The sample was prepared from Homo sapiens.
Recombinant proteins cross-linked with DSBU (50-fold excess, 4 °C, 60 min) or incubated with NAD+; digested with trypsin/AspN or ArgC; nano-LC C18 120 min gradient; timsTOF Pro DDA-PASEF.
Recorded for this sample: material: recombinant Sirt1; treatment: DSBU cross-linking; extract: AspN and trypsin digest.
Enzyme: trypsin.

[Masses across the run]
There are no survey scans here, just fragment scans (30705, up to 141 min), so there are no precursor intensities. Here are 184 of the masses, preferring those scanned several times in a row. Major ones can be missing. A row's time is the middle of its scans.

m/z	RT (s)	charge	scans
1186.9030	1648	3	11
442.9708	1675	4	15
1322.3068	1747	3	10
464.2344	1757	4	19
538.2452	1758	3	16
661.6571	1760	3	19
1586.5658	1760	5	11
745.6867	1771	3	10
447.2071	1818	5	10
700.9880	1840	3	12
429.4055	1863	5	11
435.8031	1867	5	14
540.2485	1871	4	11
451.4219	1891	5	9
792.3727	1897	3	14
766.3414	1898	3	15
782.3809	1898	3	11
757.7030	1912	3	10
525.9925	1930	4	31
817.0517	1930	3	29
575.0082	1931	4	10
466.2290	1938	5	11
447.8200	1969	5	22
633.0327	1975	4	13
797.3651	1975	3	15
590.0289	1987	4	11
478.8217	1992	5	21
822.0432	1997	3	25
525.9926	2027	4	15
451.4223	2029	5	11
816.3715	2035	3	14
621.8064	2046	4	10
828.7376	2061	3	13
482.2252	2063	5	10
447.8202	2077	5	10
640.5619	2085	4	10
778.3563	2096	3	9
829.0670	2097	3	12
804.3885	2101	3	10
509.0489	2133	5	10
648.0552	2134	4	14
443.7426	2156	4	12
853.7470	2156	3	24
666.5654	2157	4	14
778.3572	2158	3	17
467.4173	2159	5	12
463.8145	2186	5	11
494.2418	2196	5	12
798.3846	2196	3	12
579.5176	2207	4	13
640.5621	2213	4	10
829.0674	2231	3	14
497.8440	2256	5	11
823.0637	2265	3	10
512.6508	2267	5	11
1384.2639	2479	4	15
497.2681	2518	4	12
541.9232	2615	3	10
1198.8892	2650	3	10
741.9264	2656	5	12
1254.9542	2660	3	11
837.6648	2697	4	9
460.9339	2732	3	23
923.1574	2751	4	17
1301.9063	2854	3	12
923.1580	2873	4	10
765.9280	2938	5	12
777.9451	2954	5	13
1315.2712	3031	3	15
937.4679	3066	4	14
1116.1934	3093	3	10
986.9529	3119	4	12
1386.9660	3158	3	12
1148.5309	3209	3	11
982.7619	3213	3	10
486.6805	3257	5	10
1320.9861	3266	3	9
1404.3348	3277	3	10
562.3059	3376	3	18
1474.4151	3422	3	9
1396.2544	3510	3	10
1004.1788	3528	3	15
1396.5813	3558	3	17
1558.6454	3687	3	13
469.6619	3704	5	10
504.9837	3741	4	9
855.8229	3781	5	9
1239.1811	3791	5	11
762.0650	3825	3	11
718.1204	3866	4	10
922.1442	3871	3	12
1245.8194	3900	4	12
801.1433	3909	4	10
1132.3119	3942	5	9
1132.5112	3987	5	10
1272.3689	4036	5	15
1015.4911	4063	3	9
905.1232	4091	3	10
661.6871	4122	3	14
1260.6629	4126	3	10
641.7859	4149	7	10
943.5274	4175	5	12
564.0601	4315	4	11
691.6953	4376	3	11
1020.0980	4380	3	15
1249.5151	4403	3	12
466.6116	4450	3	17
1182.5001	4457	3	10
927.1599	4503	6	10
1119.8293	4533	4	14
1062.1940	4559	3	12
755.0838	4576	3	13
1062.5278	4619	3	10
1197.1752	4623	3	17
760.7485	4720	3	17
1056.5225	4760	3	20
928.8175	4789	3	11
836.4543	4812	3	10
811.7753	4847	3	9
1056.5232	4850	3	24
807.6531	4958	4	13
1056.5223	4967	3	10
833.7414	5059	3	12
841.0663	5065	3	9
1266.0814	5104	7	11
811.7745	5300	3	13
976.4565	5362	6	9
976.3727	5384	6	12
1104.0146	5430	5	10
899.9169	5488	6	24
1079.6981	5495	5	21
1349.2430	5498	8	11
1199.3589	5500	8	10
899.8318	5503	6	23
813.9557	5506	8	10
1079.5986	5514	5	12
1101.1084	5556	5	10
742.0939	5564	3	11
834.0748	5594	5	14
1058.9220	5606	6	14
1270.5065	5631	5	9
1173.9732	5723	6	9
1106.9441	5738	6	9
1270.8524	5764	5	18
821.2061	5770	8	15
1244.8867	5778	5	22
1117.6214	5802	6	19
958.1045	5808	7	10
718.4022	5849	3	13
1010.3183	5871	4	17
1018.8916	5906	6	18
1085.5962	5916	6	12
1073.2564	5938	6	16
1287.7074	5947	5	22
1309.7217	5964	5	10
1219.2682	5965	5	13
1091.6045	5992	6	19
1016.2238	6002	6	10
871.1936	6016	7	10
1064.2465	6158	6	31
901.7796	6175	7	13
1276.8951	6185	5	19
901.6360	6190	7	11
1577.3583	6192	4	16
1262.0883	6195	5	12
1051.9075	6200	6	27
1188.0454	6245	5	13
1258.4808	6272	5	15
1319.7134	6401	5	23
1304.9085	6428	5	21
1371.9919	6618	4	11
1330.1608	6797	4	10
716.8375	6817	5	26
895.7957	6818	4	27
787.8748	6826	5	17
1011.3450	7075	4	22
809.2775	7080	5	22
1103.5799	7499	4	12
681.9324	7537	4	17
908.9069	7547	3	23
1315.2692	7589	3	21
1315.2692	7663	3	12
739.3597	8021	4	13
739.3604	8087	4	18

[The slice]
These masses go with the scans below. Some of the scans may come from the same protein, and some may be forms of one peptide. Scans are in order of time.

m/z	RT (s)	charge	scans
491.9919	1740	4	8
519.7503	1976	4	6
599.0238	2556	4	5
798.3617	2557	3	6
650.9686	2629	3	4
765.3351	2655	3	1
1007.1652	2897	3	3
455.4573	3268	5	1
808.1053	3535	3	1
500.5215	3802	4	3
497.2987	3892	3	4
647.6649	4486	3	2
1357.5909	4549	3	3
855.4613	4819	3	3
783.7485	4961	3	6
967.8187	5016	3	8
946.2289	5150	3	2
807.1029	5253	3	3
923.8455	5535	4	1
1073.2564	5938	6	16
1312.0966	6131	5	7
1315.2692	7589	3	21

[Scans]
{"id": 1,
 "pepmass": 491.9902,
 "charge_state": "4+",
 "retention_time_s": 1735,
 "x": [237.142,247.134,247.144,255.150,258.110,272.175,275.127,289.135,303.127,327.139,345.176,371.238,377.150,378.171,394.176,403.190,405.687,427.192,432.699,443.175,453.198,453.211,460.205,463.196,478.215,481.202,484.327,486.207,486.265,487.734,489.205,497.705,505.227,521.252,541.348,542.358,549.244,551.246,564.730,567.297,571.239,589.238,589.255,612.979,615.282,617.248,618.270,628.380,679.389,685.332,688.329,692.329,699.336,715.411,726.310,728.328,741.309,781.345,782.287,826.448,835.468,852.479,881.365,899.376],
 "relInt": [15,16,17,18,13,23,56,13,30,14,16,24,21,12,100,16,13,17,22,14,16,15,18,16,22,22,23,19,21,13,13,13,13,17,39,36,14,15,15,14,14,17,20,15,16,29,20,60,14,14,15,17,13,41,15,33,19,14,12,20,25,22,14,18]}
Fragment annotation: no ion series assigned
Ranked matches: unknown

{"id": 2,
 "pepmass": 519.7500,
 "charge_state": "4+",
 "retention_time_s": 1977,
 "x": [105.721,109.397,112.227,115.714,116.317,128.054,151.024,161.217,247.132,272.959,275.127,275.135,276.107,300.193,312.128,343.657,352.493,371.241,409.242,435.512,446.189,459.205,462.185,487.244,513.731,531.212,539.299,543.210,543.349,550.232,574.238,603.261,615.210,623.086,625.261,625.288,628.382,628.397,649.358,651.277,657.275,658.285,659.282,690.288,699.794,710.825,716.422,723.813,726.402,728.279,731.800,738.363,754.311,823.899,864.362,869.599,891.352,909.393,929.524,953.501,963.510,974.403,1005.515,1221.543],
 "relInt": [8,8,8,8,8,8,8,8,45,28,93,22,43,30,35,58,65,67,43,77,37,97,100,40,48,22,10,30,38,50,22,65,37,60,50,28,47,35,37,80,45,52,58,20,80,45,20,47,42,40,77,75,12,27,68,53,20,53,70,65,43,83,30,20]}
Fragment annotation: no ion series assigned
Ranked matches: not identified

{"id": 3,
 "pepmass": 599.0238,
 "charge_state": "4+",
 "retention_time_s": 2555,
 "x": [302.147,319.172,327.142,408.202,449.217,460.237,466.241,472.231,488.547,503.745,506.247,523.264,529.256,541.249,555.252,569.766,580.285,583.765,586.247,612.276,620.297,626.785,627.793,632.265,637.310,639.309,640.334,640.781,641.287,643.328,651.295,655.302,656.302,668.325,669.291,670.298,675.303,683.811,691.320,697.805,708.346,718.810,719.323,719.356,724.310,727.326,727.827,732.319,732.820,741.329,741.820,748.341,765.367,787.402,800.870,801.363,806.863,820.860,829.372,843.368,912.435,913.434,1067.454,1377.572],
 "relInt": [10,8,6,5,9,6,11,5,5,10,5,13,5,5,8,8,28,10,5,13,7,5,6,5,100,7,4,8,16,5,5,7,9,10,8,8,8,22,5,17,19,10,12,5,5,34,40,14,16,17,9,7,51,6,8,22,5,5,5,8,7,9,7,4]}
Fragment annotation:
| m/z | ion |
|---|---|
| 302.147 | y(3)-NH3 |
| 319.172 | y(3) |
| 408.202 | b(9)-NH3^2 |
| 449.217 | y(4)-NH3 |
| 460.237 | b(10)^2 |
| 466.241 | y(4) |
| 472.231 | b(6) |
| 503.745 | b(11)^2 |
| 523.264 | y(5) |
| 529.256 | b(7) |
| 555.252 | b(12)^2 |
| 580.285 | y(6) |
| 583.765 | b(13)^2 |
| 586.247 | b(21)^3 |
| 612.276 | b(14)^2 |
| 632.265 | b(15)-NH3^2 |
| 637.310 | y(7) |
| 640.781 | b(15)^2 |
| 641.287 | y(22)^3 |
| 668.325 | b(8)-NH3 |
| 669.291 | b(16)^2 |
| 691.320 | y(8)-NH3 |
| 697.805 | b(17)^2 |
| 708.346 | y(8) |
| 732.319 | b(18)-H2O^2 |
| 732.820 | b(18)-NH3^2 |
| 741.329 | b(18)^2 |
| 748.341 | y(9)-NH3 |
| 765.367 | y(9) |
| 843.368 | b(20)^2 |
| 912.435 | y(10) |
| 1377.572 | b(17)-NH3 |
Ranked matches:
1. RSGGGGGRFSSCGGGGGSFGAGGGFGSR [99%]

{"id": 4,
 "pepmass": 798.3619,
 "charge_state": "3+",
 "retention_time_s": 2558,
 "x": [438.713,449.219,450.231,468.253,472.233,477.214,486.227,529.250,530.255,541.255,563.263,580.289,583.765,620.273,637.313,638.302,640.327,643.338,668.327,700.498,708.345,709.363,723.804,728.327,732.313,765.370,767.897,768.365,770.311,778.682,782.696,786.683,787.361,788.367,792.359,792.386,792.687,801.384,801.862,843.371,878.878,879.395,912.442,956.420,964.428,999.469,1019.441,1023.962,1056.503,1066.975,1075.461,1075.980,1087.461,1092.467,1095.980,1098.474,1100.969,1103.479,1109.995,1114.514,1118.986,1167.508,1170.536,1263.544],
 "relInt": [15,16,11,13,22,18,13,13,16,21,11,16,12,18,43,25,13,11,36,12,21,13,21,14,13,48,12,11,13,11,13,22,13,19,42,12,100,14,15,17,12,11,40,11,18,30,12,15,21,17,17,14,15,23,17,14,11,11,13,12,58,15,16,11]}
The same neutral mass as scan 3, at another charge and at about the same time. The peaks in common include that scan's b(7), b(13)^2, b(20)^2, y(6), y(7), y(8), y(9) and y(10).
Fragment annotation:
| m/z | ion |
|---|---|
| 449.219 | y(4)-NH3 |
| 472.233 | b(6) |
| 529.250 | b(7) |
| 563.263 | y(6)-NH3 |
| 580.289 | y(6) |
| 583.765 | b(13)^2 |
| 620.273 | y(7)-NH3 |
| 637.313 | y(7) |
| 668.327 | b(8)-NH3 |
| 708.345 | y(8) |
| 732.313 | b(18)-H2O^2 |
| 765.370 | y(9) |
| 792.359 | parent-H2O^3 |
| 792.687 | parent-NH3^3 |
| 843.371 | b(20)^2 |
| 878.878 | b(21)^2 |
| 912.442 | y(10) |
| 964.428 | b(24)^2 |
| 999.469 | y(11) |
| 1056.503 | y(12) |
| 1066.975 | y(26)-NH3^2 |
| 1075.461 | y(26)^2 |
| 1092.467 | b(12)-NH3 |
| 1100.969 | b(27)-H2O^2 |
| 1109.995 | b(27)^2 |
| 1118.986 | y(27)^2 |
| 1170.536 | y(14) |
| 1263.544 | b(15)-NH3 |
Ranked matches:
1. RSGGGGGRFSSCGGGGGSFGAGGGFGSR [99%]

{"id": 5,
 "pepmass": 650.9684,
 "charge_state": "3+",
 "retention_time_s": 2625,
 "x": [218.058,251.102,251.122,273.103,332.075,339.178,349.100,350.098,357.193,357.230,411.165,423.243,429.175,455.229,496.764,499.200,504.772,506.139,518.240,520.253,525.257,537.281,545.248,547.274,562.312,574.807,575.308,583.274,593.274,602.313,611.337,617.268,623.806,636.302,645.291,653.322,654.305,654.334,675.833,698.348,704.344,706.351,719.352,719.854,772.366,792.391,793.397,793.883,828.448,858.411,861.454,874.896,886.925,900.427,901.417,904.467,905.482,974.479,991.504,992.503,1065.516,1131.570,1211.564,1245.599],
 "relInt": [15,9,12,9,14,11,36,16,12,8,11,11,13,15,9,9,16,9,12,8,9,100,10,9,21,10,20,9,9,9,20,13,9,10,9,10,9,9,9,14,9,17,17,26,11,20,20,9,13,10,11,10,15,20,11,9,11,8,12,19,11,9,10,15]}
Fragment annotation:
| m/z | ion |
|---|---|
| 251.122 | b(6)^2 |
| 617.268 | b(15)^2 |
| 645.291 | b(8) |
| 974.479 | b(12) |
Ranked matches:
1. NSGGGKGSGSGKGSDGDGERGK [30%]
2. DSQQDELDDLGEM[Oxidation]RRK [5%]
3. something unlisted [65%]
More than one peptide fits the precursor and some of the fragments.

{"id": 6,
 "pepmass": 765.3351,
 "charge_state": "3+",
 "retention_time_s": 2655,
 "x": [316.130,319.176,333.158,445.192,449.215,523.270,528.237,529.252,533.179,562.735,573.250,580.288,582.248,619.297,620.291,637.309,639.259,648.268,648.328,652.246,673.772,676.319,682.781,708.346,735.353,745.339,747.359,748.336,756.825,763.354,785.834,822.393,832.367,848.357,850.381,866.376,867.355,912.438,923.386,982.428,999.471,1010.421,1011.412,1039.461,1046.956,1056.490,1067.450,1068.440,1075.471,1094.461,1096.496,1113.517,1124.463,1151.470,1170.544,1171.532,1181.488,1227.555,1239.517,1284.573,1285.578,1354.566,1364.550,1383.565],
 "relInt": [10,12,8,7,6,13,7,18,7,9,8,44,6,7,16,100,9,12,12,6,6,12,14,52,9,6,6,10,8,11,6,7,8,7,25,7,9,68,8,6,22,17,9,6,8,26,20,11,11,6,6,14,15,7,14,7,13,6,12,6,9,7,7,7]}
Compared with scan 4, this peptide measures about 99.08 Da lighter. Recurring here: that scan's y(6), y(7), y(8), y(10), y(11), y(12) and y(14).
Fragment annotation:
| m/z | ion |
|---|---|
| 316.130 | b(5) |
| 319.176 | y(3) |
| 333.158 | int. FGAG |
| 449.215 | y(4)-NH3 |
| 523.270 | y(5) |
| 529.252 | b(7) |
| 562.735 | b(13)^2 |
| 580.288 | y(6) |
| 582.248 | b(14)-H2O^2 |
| 619.297 | y(7)-H2O |
| 620.291 | y(7)-NH3 |
| 637.309 | y(7) |
| 639.259 | b(16)-H2O^2 |
| 648.268 | b(16)^2 |
| 648.328 | a(8) |
| 676.319 | b(8) |
| 682.781 | b(17)-H2O^2 |
| 708.346 | y(8) |
| 745.339 | b(9)-H2O |
| 747.359 | y(9)-H2O |
| 748.336 | y(9)-NH3 |
| 763.354 | b(9) |
| 822.393 | a(10) |
| 832.367 | b(10)-H2O |
| 850.381 | b(10) |
| 912.438 | y(10) |
| 982.428 | a(11) |
| 999.471 | y(11) |
| 1010.421 | b(11) |
| 1039.461 | y(12)-NH3 |
| 1046.956 | y(24)^2 |
| 1056.490 | y(12) |
| 1067.450 | b(12) |
| 1075.471 | y(25)^2 |
| 1096.496 | y(13)-NH3 |
| 1113.517 | y(13) |
| 1124.463 | b(13) |
| 1170.544 | y(14) |
| 1181.488 | b(14) |
| 1227.555 | y(15) |
| 1284.573 | y(16) |
| 1285.578 | y(16) iso1 |
| 1364.550 | b(17)-H2O |
Ranked matches:
1. SGGGGGRFSSC[Carbamidomethyl]GGGGGSFGAGGGFGSR [99%]

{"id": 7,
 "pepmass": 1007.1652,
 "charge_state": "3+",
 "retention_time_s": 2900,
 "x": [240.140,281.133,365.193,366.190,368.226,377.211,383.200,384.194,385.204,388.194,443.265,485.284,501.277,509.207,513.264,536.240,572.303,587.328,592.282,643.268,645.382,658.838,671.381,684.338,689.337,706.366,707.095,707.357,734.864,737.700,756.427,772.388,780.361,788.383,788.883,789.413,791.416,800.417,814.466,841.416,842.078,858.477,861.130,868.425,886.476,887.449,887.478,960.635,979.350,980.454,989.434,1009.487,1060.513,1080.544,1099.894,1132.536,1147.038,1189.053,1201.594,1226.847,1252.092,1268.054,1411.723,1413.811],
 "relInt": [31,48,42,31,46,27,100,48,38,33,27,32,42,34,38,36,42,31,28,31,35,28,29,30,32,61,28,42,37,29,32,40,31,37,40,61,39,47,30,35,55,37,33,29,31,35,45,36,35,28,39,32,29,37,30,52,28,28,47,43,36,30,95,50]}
Fragment annotation: no ion series assigned
Ranked matches: no confident match

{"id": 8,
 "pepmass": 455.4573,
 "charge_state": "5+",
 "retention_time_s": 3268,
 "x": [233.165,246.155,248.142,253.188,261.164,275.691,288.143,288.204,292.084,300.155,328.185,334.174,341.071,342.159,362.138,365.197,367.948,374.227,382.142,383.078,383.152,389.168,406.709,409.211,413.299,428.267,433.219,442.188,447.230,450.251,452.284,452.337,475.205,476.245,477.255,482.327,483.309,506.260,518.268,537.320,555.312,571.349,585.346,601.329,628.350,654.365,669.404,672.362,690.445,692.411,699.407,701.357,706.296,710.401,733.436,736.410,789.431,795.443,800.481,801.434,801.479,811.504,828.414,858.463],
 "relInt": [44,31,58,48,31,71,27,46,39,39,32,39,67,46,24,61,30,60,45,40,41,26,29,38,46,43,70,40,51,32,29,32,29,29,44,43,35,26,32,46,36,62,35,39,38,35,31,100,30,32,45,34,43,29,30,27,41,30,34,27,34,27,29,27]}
Fragment annotation:
| m/z | ion |
|---|---|
| 246.155 | y(2) |
| 300.155 | b(3) |
| 447.230 | b(4) |
| 476.245 | y(4) |
| 518.268 | b(5) |
| 571.349 | y(10)^2 |
| 654.365 | y(6)-H2O |
| 672.362 | y(6) |
| 801.434 | b(14)^2 |
Ranked matches:
1. LADFALLC[Carbamidomethyl]LDGKRKPVTEAR [70%]
2. something unlisted [30%]

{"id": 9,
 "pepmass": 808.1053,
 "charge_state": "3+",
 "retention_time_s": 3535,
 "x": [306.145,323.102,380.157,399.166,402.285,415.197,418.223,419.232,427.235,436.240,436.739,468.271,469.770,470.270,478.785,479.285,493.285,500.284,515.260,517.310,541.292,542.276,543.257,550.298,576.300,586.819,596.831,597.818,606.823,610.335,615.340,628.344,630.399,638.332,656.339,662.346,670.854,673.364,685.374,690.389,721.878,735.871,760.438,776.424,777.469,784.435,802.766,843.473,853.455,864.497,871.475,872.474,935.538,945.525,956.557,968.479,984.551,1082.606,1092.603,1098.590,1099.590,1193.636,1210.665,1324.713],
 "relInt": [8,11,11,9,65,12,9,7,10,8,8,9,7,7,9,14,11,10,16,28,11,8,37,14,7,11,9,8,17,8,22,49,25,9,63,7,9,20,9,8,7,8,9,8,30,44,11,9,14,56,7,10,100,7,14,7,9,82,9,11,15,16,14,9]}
Fragment annotation:
| m/z | ion |
|---|---|
| 306.145 | int. FAS |
| 402.285 | y(3) |
| 415.197 | b(3) |
| 419.232 | int. ASFI |
| 427.235 | b(7)-H2O^2 |
| 436.240 | b(7)^2 |
| 436.739 | b(7)^2 iso1 |
| 468.271 | y(8)^2 |
| 500.284 | y(4)-NH3 |
| 515.260 | a(4) |
| 517.310 | y(4) |
| 541.292 | b(9)-NH3^2 |
| 543.257 | b(4) |
| 596.831 | y(10)-H2O^2 |
| 597.818 | b(10)-H2O^2 |
| 606.823 | b(10)^2 |
| 628.344 | a(5) |
| 630.399 | y(5) |
| 638.332 | b(5)-H2O |
| 656.339 | b(5) |
| 662.346 | b(11)-NH3^2 |
| 670.854 | b(11)^2 |
| 735.871 | b(12)-NH3^2 |
| 760.438 | y(6)-NH3 |
| 776.424 | y(13)^2 |
| 777.469 | y(6) |
| 784.435 | b(6) |
| 843.473 | a(7) |
| 853.455 | b(7)-H2O |
| 864.497 | y(7) |
| 871.475 | b(7) |
| 935.538 | y(8) |
| 956.557 | a(8) |
| 984.551 | b(8) |
| 1082.606 | y(9) |
| 1098.590 | b(9) |
| 1099.590 | b(9) iso1 |
| 1193.636 | y(10)-NH3 |
| 1210.665 | y(10) |
| 1324.713 | y(11) |
Ranked matches:
1. EREQIKSLNNQFASFIDKVR [99%]

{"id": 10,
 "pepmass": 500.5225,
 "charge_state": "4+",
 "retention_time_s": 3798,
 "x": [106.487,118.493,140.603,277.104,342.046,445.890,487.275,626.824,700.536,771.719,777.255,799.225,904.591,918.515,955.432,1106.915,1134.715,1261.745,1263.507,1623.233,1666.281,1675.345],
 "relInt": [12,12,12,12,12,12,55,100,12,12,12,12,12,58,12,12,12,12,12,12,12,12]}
Fragment annotation: no ion series assigned
Ranked matches: no confident match

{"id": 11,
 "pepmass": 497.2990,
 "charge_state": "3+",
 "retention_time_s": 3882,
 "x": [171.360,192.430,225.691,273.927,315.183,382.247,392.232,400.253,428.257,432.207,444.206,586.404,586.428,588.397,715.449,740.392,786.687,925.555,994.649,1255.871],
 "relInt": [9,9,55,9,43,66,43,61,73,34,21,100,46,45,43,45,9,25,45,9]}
Fragment annotation: no ion series assigned
Ranked matches: no peptide assigned

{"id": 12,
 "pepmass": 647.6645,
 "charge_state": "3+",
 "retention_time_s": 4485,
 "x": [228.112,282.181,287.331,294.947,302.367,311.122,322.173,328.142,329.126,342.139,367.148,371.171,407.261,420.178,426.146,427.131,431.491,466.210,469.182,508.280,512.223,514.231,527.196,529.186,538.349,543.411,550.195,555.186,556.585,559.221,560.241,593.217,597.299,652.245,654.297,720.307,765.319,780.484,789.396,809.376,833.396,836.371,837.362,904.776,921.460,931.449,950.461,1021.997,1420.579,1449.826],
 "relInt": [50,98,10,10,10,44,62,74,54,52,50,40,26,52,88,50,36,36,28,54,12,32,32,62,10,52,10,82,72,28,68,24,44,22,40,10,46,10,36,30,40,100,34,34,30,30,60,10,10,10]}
Fragment annotation: no ion series assigned
Ranked matches: no reliable match

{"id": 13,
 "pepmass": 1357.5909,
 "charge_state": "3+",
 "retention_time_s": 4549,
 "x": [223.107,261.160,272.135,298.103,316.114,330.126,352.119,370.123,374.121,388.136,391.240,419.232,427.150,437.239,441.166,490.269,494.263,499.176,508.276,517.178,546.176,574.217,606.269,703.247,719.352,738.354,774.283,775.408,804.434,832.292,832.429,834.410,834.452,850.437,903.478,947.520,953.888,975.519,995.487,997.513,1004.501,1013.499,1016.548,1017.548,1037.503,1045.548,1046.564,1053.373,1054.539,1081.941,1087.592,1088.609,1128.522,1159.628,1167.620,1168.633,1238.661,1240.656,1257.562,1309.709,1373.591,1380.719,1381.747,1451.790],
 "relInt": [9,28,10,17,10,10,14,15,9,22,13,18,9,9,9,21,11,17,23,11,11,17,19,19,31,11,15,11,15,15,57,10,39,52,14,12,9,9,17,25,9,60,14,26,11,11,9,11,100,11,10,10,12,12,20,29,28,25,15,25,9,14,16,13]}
Fragment annotation:
| m/z | ion |
|---|---|
| 272.135 | y(2)-H2O |
| 370.123 | b(3)-H2O |
| 388.136 | b(3) |
| 499.176 | b(4)-H2O |
| 517.178 | b(4) |
| 774.283 | b(7) |
Ranked matches:
1. EEEEEAGEEAEGEEEEDDSFLLLQQSVTLGSSGEVDR [50%]
2. something unlisted [50%]

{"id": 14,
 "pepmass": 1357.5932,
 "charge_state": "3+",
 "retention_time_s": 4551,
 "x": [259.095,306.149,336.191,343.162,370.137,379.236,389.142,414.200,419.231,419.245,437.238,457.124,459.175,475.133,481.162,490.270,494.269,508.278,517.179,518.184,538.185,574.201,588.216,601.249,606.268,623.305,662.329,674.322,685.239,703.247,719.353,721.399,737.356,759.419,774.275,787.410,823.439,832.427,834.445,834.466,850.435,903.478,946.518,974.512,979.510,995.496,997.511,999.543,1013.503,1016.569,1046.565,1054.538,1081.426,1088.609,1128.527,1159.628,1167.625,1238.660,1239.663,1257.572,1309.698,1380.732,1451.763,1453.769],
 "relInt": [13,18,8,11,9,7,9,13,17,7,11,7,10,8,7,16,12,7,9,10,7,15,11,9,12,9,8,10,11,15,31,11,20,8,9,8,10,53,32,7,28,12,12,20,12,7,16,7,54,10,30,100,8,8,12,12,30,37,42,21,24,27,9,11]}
Fragment annotation:
| m/z | ion |
|---|---|
| 259.095 | b(2) |
| 517.179 | b(4) |
| 774.275 | b(7) |
Ranked matches:
1. EEEEEAGEEAEGEEEEDDSFLLLQQSVTLGSSGEVDR [60%]
2. something unlisted [40%]

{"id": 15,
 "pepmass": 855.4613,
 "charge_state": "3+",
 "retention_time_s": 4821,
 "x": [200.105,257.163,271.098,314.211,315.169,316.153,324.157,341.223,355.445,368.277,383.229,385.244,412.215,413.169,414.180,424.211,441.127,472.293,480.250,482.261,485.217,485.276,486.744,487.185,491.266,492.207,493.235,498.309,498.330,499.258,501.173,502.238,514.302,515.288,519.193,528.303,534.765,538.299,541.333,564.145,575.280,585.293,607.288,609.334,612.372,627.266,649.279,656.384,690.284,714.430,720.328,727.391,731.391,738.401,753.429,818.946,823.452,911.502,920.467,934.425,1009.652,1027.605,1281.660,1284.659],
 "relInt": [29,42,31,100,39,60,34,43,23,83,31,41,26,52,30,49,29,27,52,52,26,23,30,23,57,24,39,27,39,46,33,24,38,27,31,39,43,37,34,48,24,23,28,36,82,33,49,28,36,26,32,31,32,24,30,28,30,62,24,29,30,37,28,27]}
Fragment annotation:
| m/z | ion |
|---|---|
| 316.153 | b(3) |
| 472.293 | y(4)-H2O |
| 818.946 | y(14)^2 |
Ranked matches:
1. SLDLDSIIAEVKAQYEDIAQKSK [60%]
2. something unlisted [40%]

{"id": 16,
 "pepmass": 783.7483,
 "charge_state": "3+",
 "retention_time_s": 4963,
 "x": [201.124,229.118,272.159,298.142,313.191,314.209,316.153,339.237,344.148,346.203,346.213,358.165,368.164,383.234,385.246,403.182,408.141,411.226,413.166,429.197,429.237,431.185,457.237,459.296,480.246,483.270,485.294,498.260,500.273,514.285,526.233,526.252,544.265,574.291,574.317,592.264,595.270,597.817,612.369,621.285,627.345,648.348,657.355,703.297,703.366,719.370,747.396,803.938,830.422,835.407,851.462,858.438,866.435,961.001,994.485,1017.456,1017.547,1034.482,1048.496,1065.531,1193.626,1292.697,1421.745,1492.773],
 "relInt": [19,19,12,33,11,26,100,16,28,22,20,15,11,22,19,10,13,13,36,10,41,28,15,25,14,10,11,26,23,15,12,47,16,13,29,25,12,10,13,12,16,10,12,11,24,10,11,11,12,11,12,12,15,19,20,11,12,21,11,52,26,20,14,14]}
Fragment annotation:
| m/z | ion |
|---|---|
| 201.124 | b(2) |
| 229.118 | int. LD |
| 298.142 | b(3)-H2O |
| 313.191 | int. IAQ |
| 314.209 | int. SII |
| 316.153 | b(3) |
| 344.148 | int. DLD |
| 346.213 | y(3) |
| 358.165 | int. EDI |
| 385.246 | int. SIIA |
| 408.141 | int. YED |
| 411.226 | b(4)-H2O |
| 429.237 | b(4) |
| 459.296 | y(4) |
| 526.252 | b(5)-H2O |
| 544.265 | b(5) |
| 574.317 | y(5) |
| 703.366 | y(6) |
| 851.462 | y(15)-NH3^2 |
| 866.435 | y(7) |
| 961.001 | y(17)^2 |
| 994.485 | y(8) |
| 1017.547 | y(18)^2 |
| 1048.496 | y(9)-NH3 |
| 1065.531 | y(9) |
| 1193.626 | y(10) |
| 1292.697 | y(11) |
| 1421.745 | y(12) |
| 1492.773 | y(13) |
Ranked matches:
1. SLDLDSIIAEVKAQYEDIAQK [99%]

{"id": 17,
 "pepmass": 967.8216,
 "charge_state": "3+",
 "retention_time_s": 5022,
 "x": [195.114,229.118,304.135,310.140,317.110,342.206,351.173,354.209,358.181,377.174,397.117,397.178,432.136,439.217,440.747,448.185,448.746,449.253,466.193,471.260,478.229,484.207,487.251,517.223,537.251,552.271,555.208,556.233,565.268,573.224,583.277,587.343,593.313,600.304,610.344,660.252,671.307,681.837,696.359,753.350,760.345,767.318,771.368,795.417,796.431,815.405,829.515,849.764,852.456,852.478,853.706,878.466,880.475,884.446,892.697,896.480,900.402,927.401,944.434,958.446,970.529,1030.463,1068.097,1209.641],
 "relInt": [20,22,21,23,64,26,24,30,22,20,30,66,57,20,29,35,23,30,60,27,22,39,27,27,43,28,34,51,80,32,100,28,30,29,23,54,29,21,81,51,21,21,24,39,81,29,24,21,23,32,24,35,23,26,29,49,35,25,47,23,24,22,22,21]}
Fragment annotation: no ion series assigned
Ranked matches: unknown

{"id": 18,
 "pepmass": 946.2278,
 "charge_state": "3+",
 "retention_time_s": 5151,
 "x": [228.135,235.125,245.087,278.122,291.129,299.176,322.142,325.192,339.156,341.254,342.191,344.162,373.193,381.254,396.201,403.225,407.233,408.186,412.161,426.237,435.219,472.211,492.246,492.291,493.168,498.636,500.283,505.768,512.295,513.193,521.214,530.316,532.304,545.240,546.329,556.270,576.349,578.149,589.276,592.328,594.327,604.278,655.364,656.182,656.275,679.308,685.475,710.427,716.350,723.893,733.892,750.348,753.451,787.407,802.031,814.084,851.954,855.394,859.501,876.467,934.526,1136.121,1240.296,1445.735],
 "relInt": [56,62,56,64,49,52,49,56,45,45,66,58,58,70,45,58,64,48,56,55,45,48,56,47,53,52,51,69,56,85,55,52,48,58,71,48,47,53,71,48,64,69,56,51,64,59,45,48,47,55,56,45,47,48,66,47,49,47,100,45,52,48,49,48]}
Fragment annotation: no ion series assigned
Ranked matches: unknown

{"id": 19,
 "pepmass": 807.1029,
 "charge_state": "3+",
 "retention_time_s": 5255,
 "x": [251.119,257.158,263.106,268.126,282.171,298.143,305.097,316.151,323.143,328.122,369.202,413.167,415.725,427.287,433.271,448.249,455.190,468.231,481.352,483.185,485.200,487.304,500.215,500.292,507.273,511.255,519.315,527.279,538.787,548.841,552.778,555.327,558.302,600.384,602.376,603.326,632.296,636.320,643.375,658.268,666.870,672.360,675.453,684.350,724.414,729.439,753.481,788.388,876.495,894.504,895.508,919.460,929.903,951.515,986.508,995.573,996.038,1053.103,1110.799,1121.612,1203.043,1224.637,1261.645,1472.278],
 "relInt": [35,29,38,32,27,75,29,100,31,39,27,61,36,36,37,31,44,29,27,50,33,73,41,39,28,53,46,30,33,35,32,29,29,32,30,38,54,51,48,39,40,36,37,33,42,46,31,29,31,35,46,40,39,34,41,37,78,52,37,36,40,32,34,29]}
Fragment annotation:
| m/z | ion |
|---|---|
| 298.143 | b(3)-H2O |
| 316.151 | b(3) |
| 487.304 | y(4) |
| 552.778 | y(9)-NH3^2 |
| 600.384 | y(5) |
| 724.414 | y(12)^2 |
| 729.439 | y(6) |
| 996.038 | y(17)^2 |
| 1121.612 | y(9) |
Ranked matches:
1. SLDLDSIIDAVRTQYELIAQR [90%]

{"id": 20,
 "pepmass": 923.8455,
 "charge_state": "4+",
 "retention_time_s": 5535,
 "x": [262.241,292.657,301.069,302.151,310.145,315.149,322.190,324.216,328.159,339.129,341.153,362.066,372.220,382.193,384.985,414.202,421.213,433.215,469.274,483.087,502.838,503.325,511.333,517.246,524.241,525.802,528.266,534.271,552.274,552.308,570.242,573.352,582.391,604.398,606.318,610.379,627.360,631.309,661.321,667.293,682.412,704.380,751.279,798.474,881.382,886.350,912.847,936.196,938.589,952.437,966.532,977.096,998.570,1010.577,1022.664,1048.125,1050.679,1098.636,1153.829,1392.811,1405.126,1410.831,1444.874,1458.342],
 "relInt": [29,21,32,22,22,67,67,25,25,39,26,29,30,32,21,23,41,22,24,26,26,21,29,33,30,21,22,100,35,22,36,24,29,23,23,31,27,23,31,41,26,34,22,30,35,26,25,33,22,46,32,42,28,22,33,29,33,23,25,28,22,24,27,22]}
Fragment annotation: no ion series assigned
Ranked matches: unidentified

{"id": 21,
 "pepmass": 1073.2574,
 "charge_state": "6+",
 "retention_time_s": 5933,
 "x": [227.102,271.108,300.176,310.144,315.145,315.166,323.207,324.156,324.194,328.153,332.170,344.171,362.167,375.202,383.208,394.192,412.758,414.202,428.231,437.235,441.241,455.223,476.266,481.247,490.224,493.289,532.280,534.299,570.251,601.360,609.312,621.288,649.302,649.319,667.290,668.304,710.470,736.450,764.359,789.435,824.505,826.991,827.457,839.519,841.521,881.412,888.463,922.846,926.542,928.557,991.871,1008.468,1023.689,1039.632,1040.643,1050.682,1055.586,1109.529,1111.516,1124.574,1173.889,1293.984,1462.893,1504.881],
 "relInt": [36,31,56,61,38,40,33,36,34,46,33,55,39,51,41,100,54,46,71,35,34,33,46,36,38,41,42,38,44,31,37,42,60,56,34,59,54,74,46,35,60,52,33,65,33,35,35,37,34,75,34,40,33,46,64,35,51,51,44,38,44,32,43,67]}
Fragment annotation: no ion series assigned
Ranked matches: unidentified

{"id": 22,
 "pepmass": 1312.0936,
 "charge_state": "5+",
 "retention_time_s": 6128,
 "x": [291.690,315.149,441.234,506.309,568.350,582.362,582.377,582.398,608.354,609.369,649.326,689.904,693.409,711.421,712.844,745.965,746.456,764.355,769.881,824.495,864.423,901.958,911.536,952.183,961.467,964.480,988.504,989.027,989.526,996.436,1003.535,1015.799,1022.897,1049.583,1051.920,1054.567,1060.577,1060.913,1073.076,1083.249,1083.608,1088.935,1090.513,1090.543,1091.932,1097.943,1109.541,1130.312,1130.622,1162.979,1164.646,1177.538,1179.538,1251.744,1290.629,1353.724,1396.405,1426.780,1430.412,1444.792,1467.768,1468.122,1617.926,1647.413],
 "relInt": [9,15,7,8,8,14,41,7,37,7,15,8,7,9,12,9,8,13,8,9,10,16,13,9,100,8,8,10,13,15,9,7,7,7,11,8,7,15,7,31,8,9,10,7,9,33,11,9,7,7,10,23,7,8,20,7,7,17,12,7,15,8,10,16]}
Fragment annotation: no ion series assigned
Ranked matches: unassigned

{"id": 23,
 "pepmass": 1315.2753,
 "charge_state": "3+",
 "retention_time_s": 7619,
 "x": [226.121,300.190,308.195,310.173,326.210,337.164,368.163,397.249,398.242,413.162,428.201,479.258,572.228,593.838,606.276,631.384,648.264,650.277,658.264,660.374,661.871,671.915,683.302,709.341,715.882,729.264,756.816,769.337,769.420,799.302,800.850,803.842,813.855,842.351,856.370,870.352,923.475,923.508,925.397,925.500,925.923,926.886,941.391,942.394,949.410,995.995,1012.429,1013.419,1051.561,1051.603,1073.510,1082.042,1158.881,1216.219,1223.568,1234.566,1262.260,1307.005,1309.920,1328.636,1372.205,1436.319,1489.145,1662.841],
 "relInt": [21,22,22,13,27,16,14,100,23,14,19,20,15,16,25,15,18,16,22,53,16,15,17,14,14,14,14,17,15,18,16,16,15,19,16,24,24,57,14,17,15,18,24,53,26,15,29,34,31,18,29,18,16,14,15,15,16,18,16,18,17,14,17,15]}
Fragment annotation: no ion series assigned
Ranked matches: not identified

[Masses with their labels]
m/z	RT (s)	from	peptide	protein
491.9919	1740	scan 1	not assigned	-
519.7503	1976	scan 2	not assigned	-
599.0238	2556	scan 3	RSGGGGGRFSSCGGGGGSFGAGGGFGSR	KRT1 (or a close relative), a contaminant
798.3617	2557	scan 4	RSGGGGGRFSSCGGGGGSFGAGGGFGSR	KRT1 (or a close relative), a contaminant
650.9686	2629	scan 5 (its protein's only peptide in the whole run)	NSGGGKGSGSGKGSDGDGERGK (only a guess)	IRS4, if the peptide is right (rests on one peptide)
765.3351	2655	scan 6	SGGGGGRFSSC[Carbamidomethyl]GGGGGSFGAGGGFGSR	KRT1 (or a close relative), a contaminant
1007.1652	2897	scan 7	not assigned	-
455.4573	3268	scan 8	LADFALLC[Carbamidomethyl]LDGKRKPVTEAR (uncertain)	LTF, if the peptide is right
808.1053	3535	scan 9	EREQIKSLNNQFASFIDKVR	KRT1 (or a close relative), a contaminant
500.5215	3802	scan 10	not assigned	-
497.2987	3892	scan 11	not assigned	-
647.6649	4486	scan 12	not assigned	-
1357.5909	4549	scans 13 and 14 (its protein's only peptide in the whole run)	EEEEEAGEEAEGEEEEDDSFLLLQQSVTLGSSGEVDR (uncertain)	FRAT2, if the peptide is right (rests on one peptide)
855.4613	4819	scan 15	SLDLDSIIAEVKAQYEDIAQKSK (uncertain)	KRT1 (or a close relative), a contaminant, if the peptide is right
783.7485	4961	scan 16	SLDLDSIIAEVKAQYEDIAQK	KRT1 (or a close relative), a contaminant
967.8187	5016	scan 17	not assigned	-
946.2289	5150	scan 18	not assigned	-
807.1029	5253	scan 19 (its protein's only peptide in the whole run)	SLDLDSIIDAVRTQYELIAQR	KRT77 (or a close relative), a contaminant (rests on one peptide)
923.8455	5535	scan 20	not assigned	-
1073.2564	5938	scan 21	not assigned	-
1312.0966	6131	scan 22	not assigned	-
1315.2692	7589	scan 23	not assigned	-

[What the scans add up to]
- Scans 3, 4, 6, 9 and 16: 4 peptides of Keratin, type II cytoskeletal 1 (KRT1, P04264), a common contaminant. These scans cover residues 38-65, 180-199 and 344-364 of its 644 residues. Scan 15 may belong here too.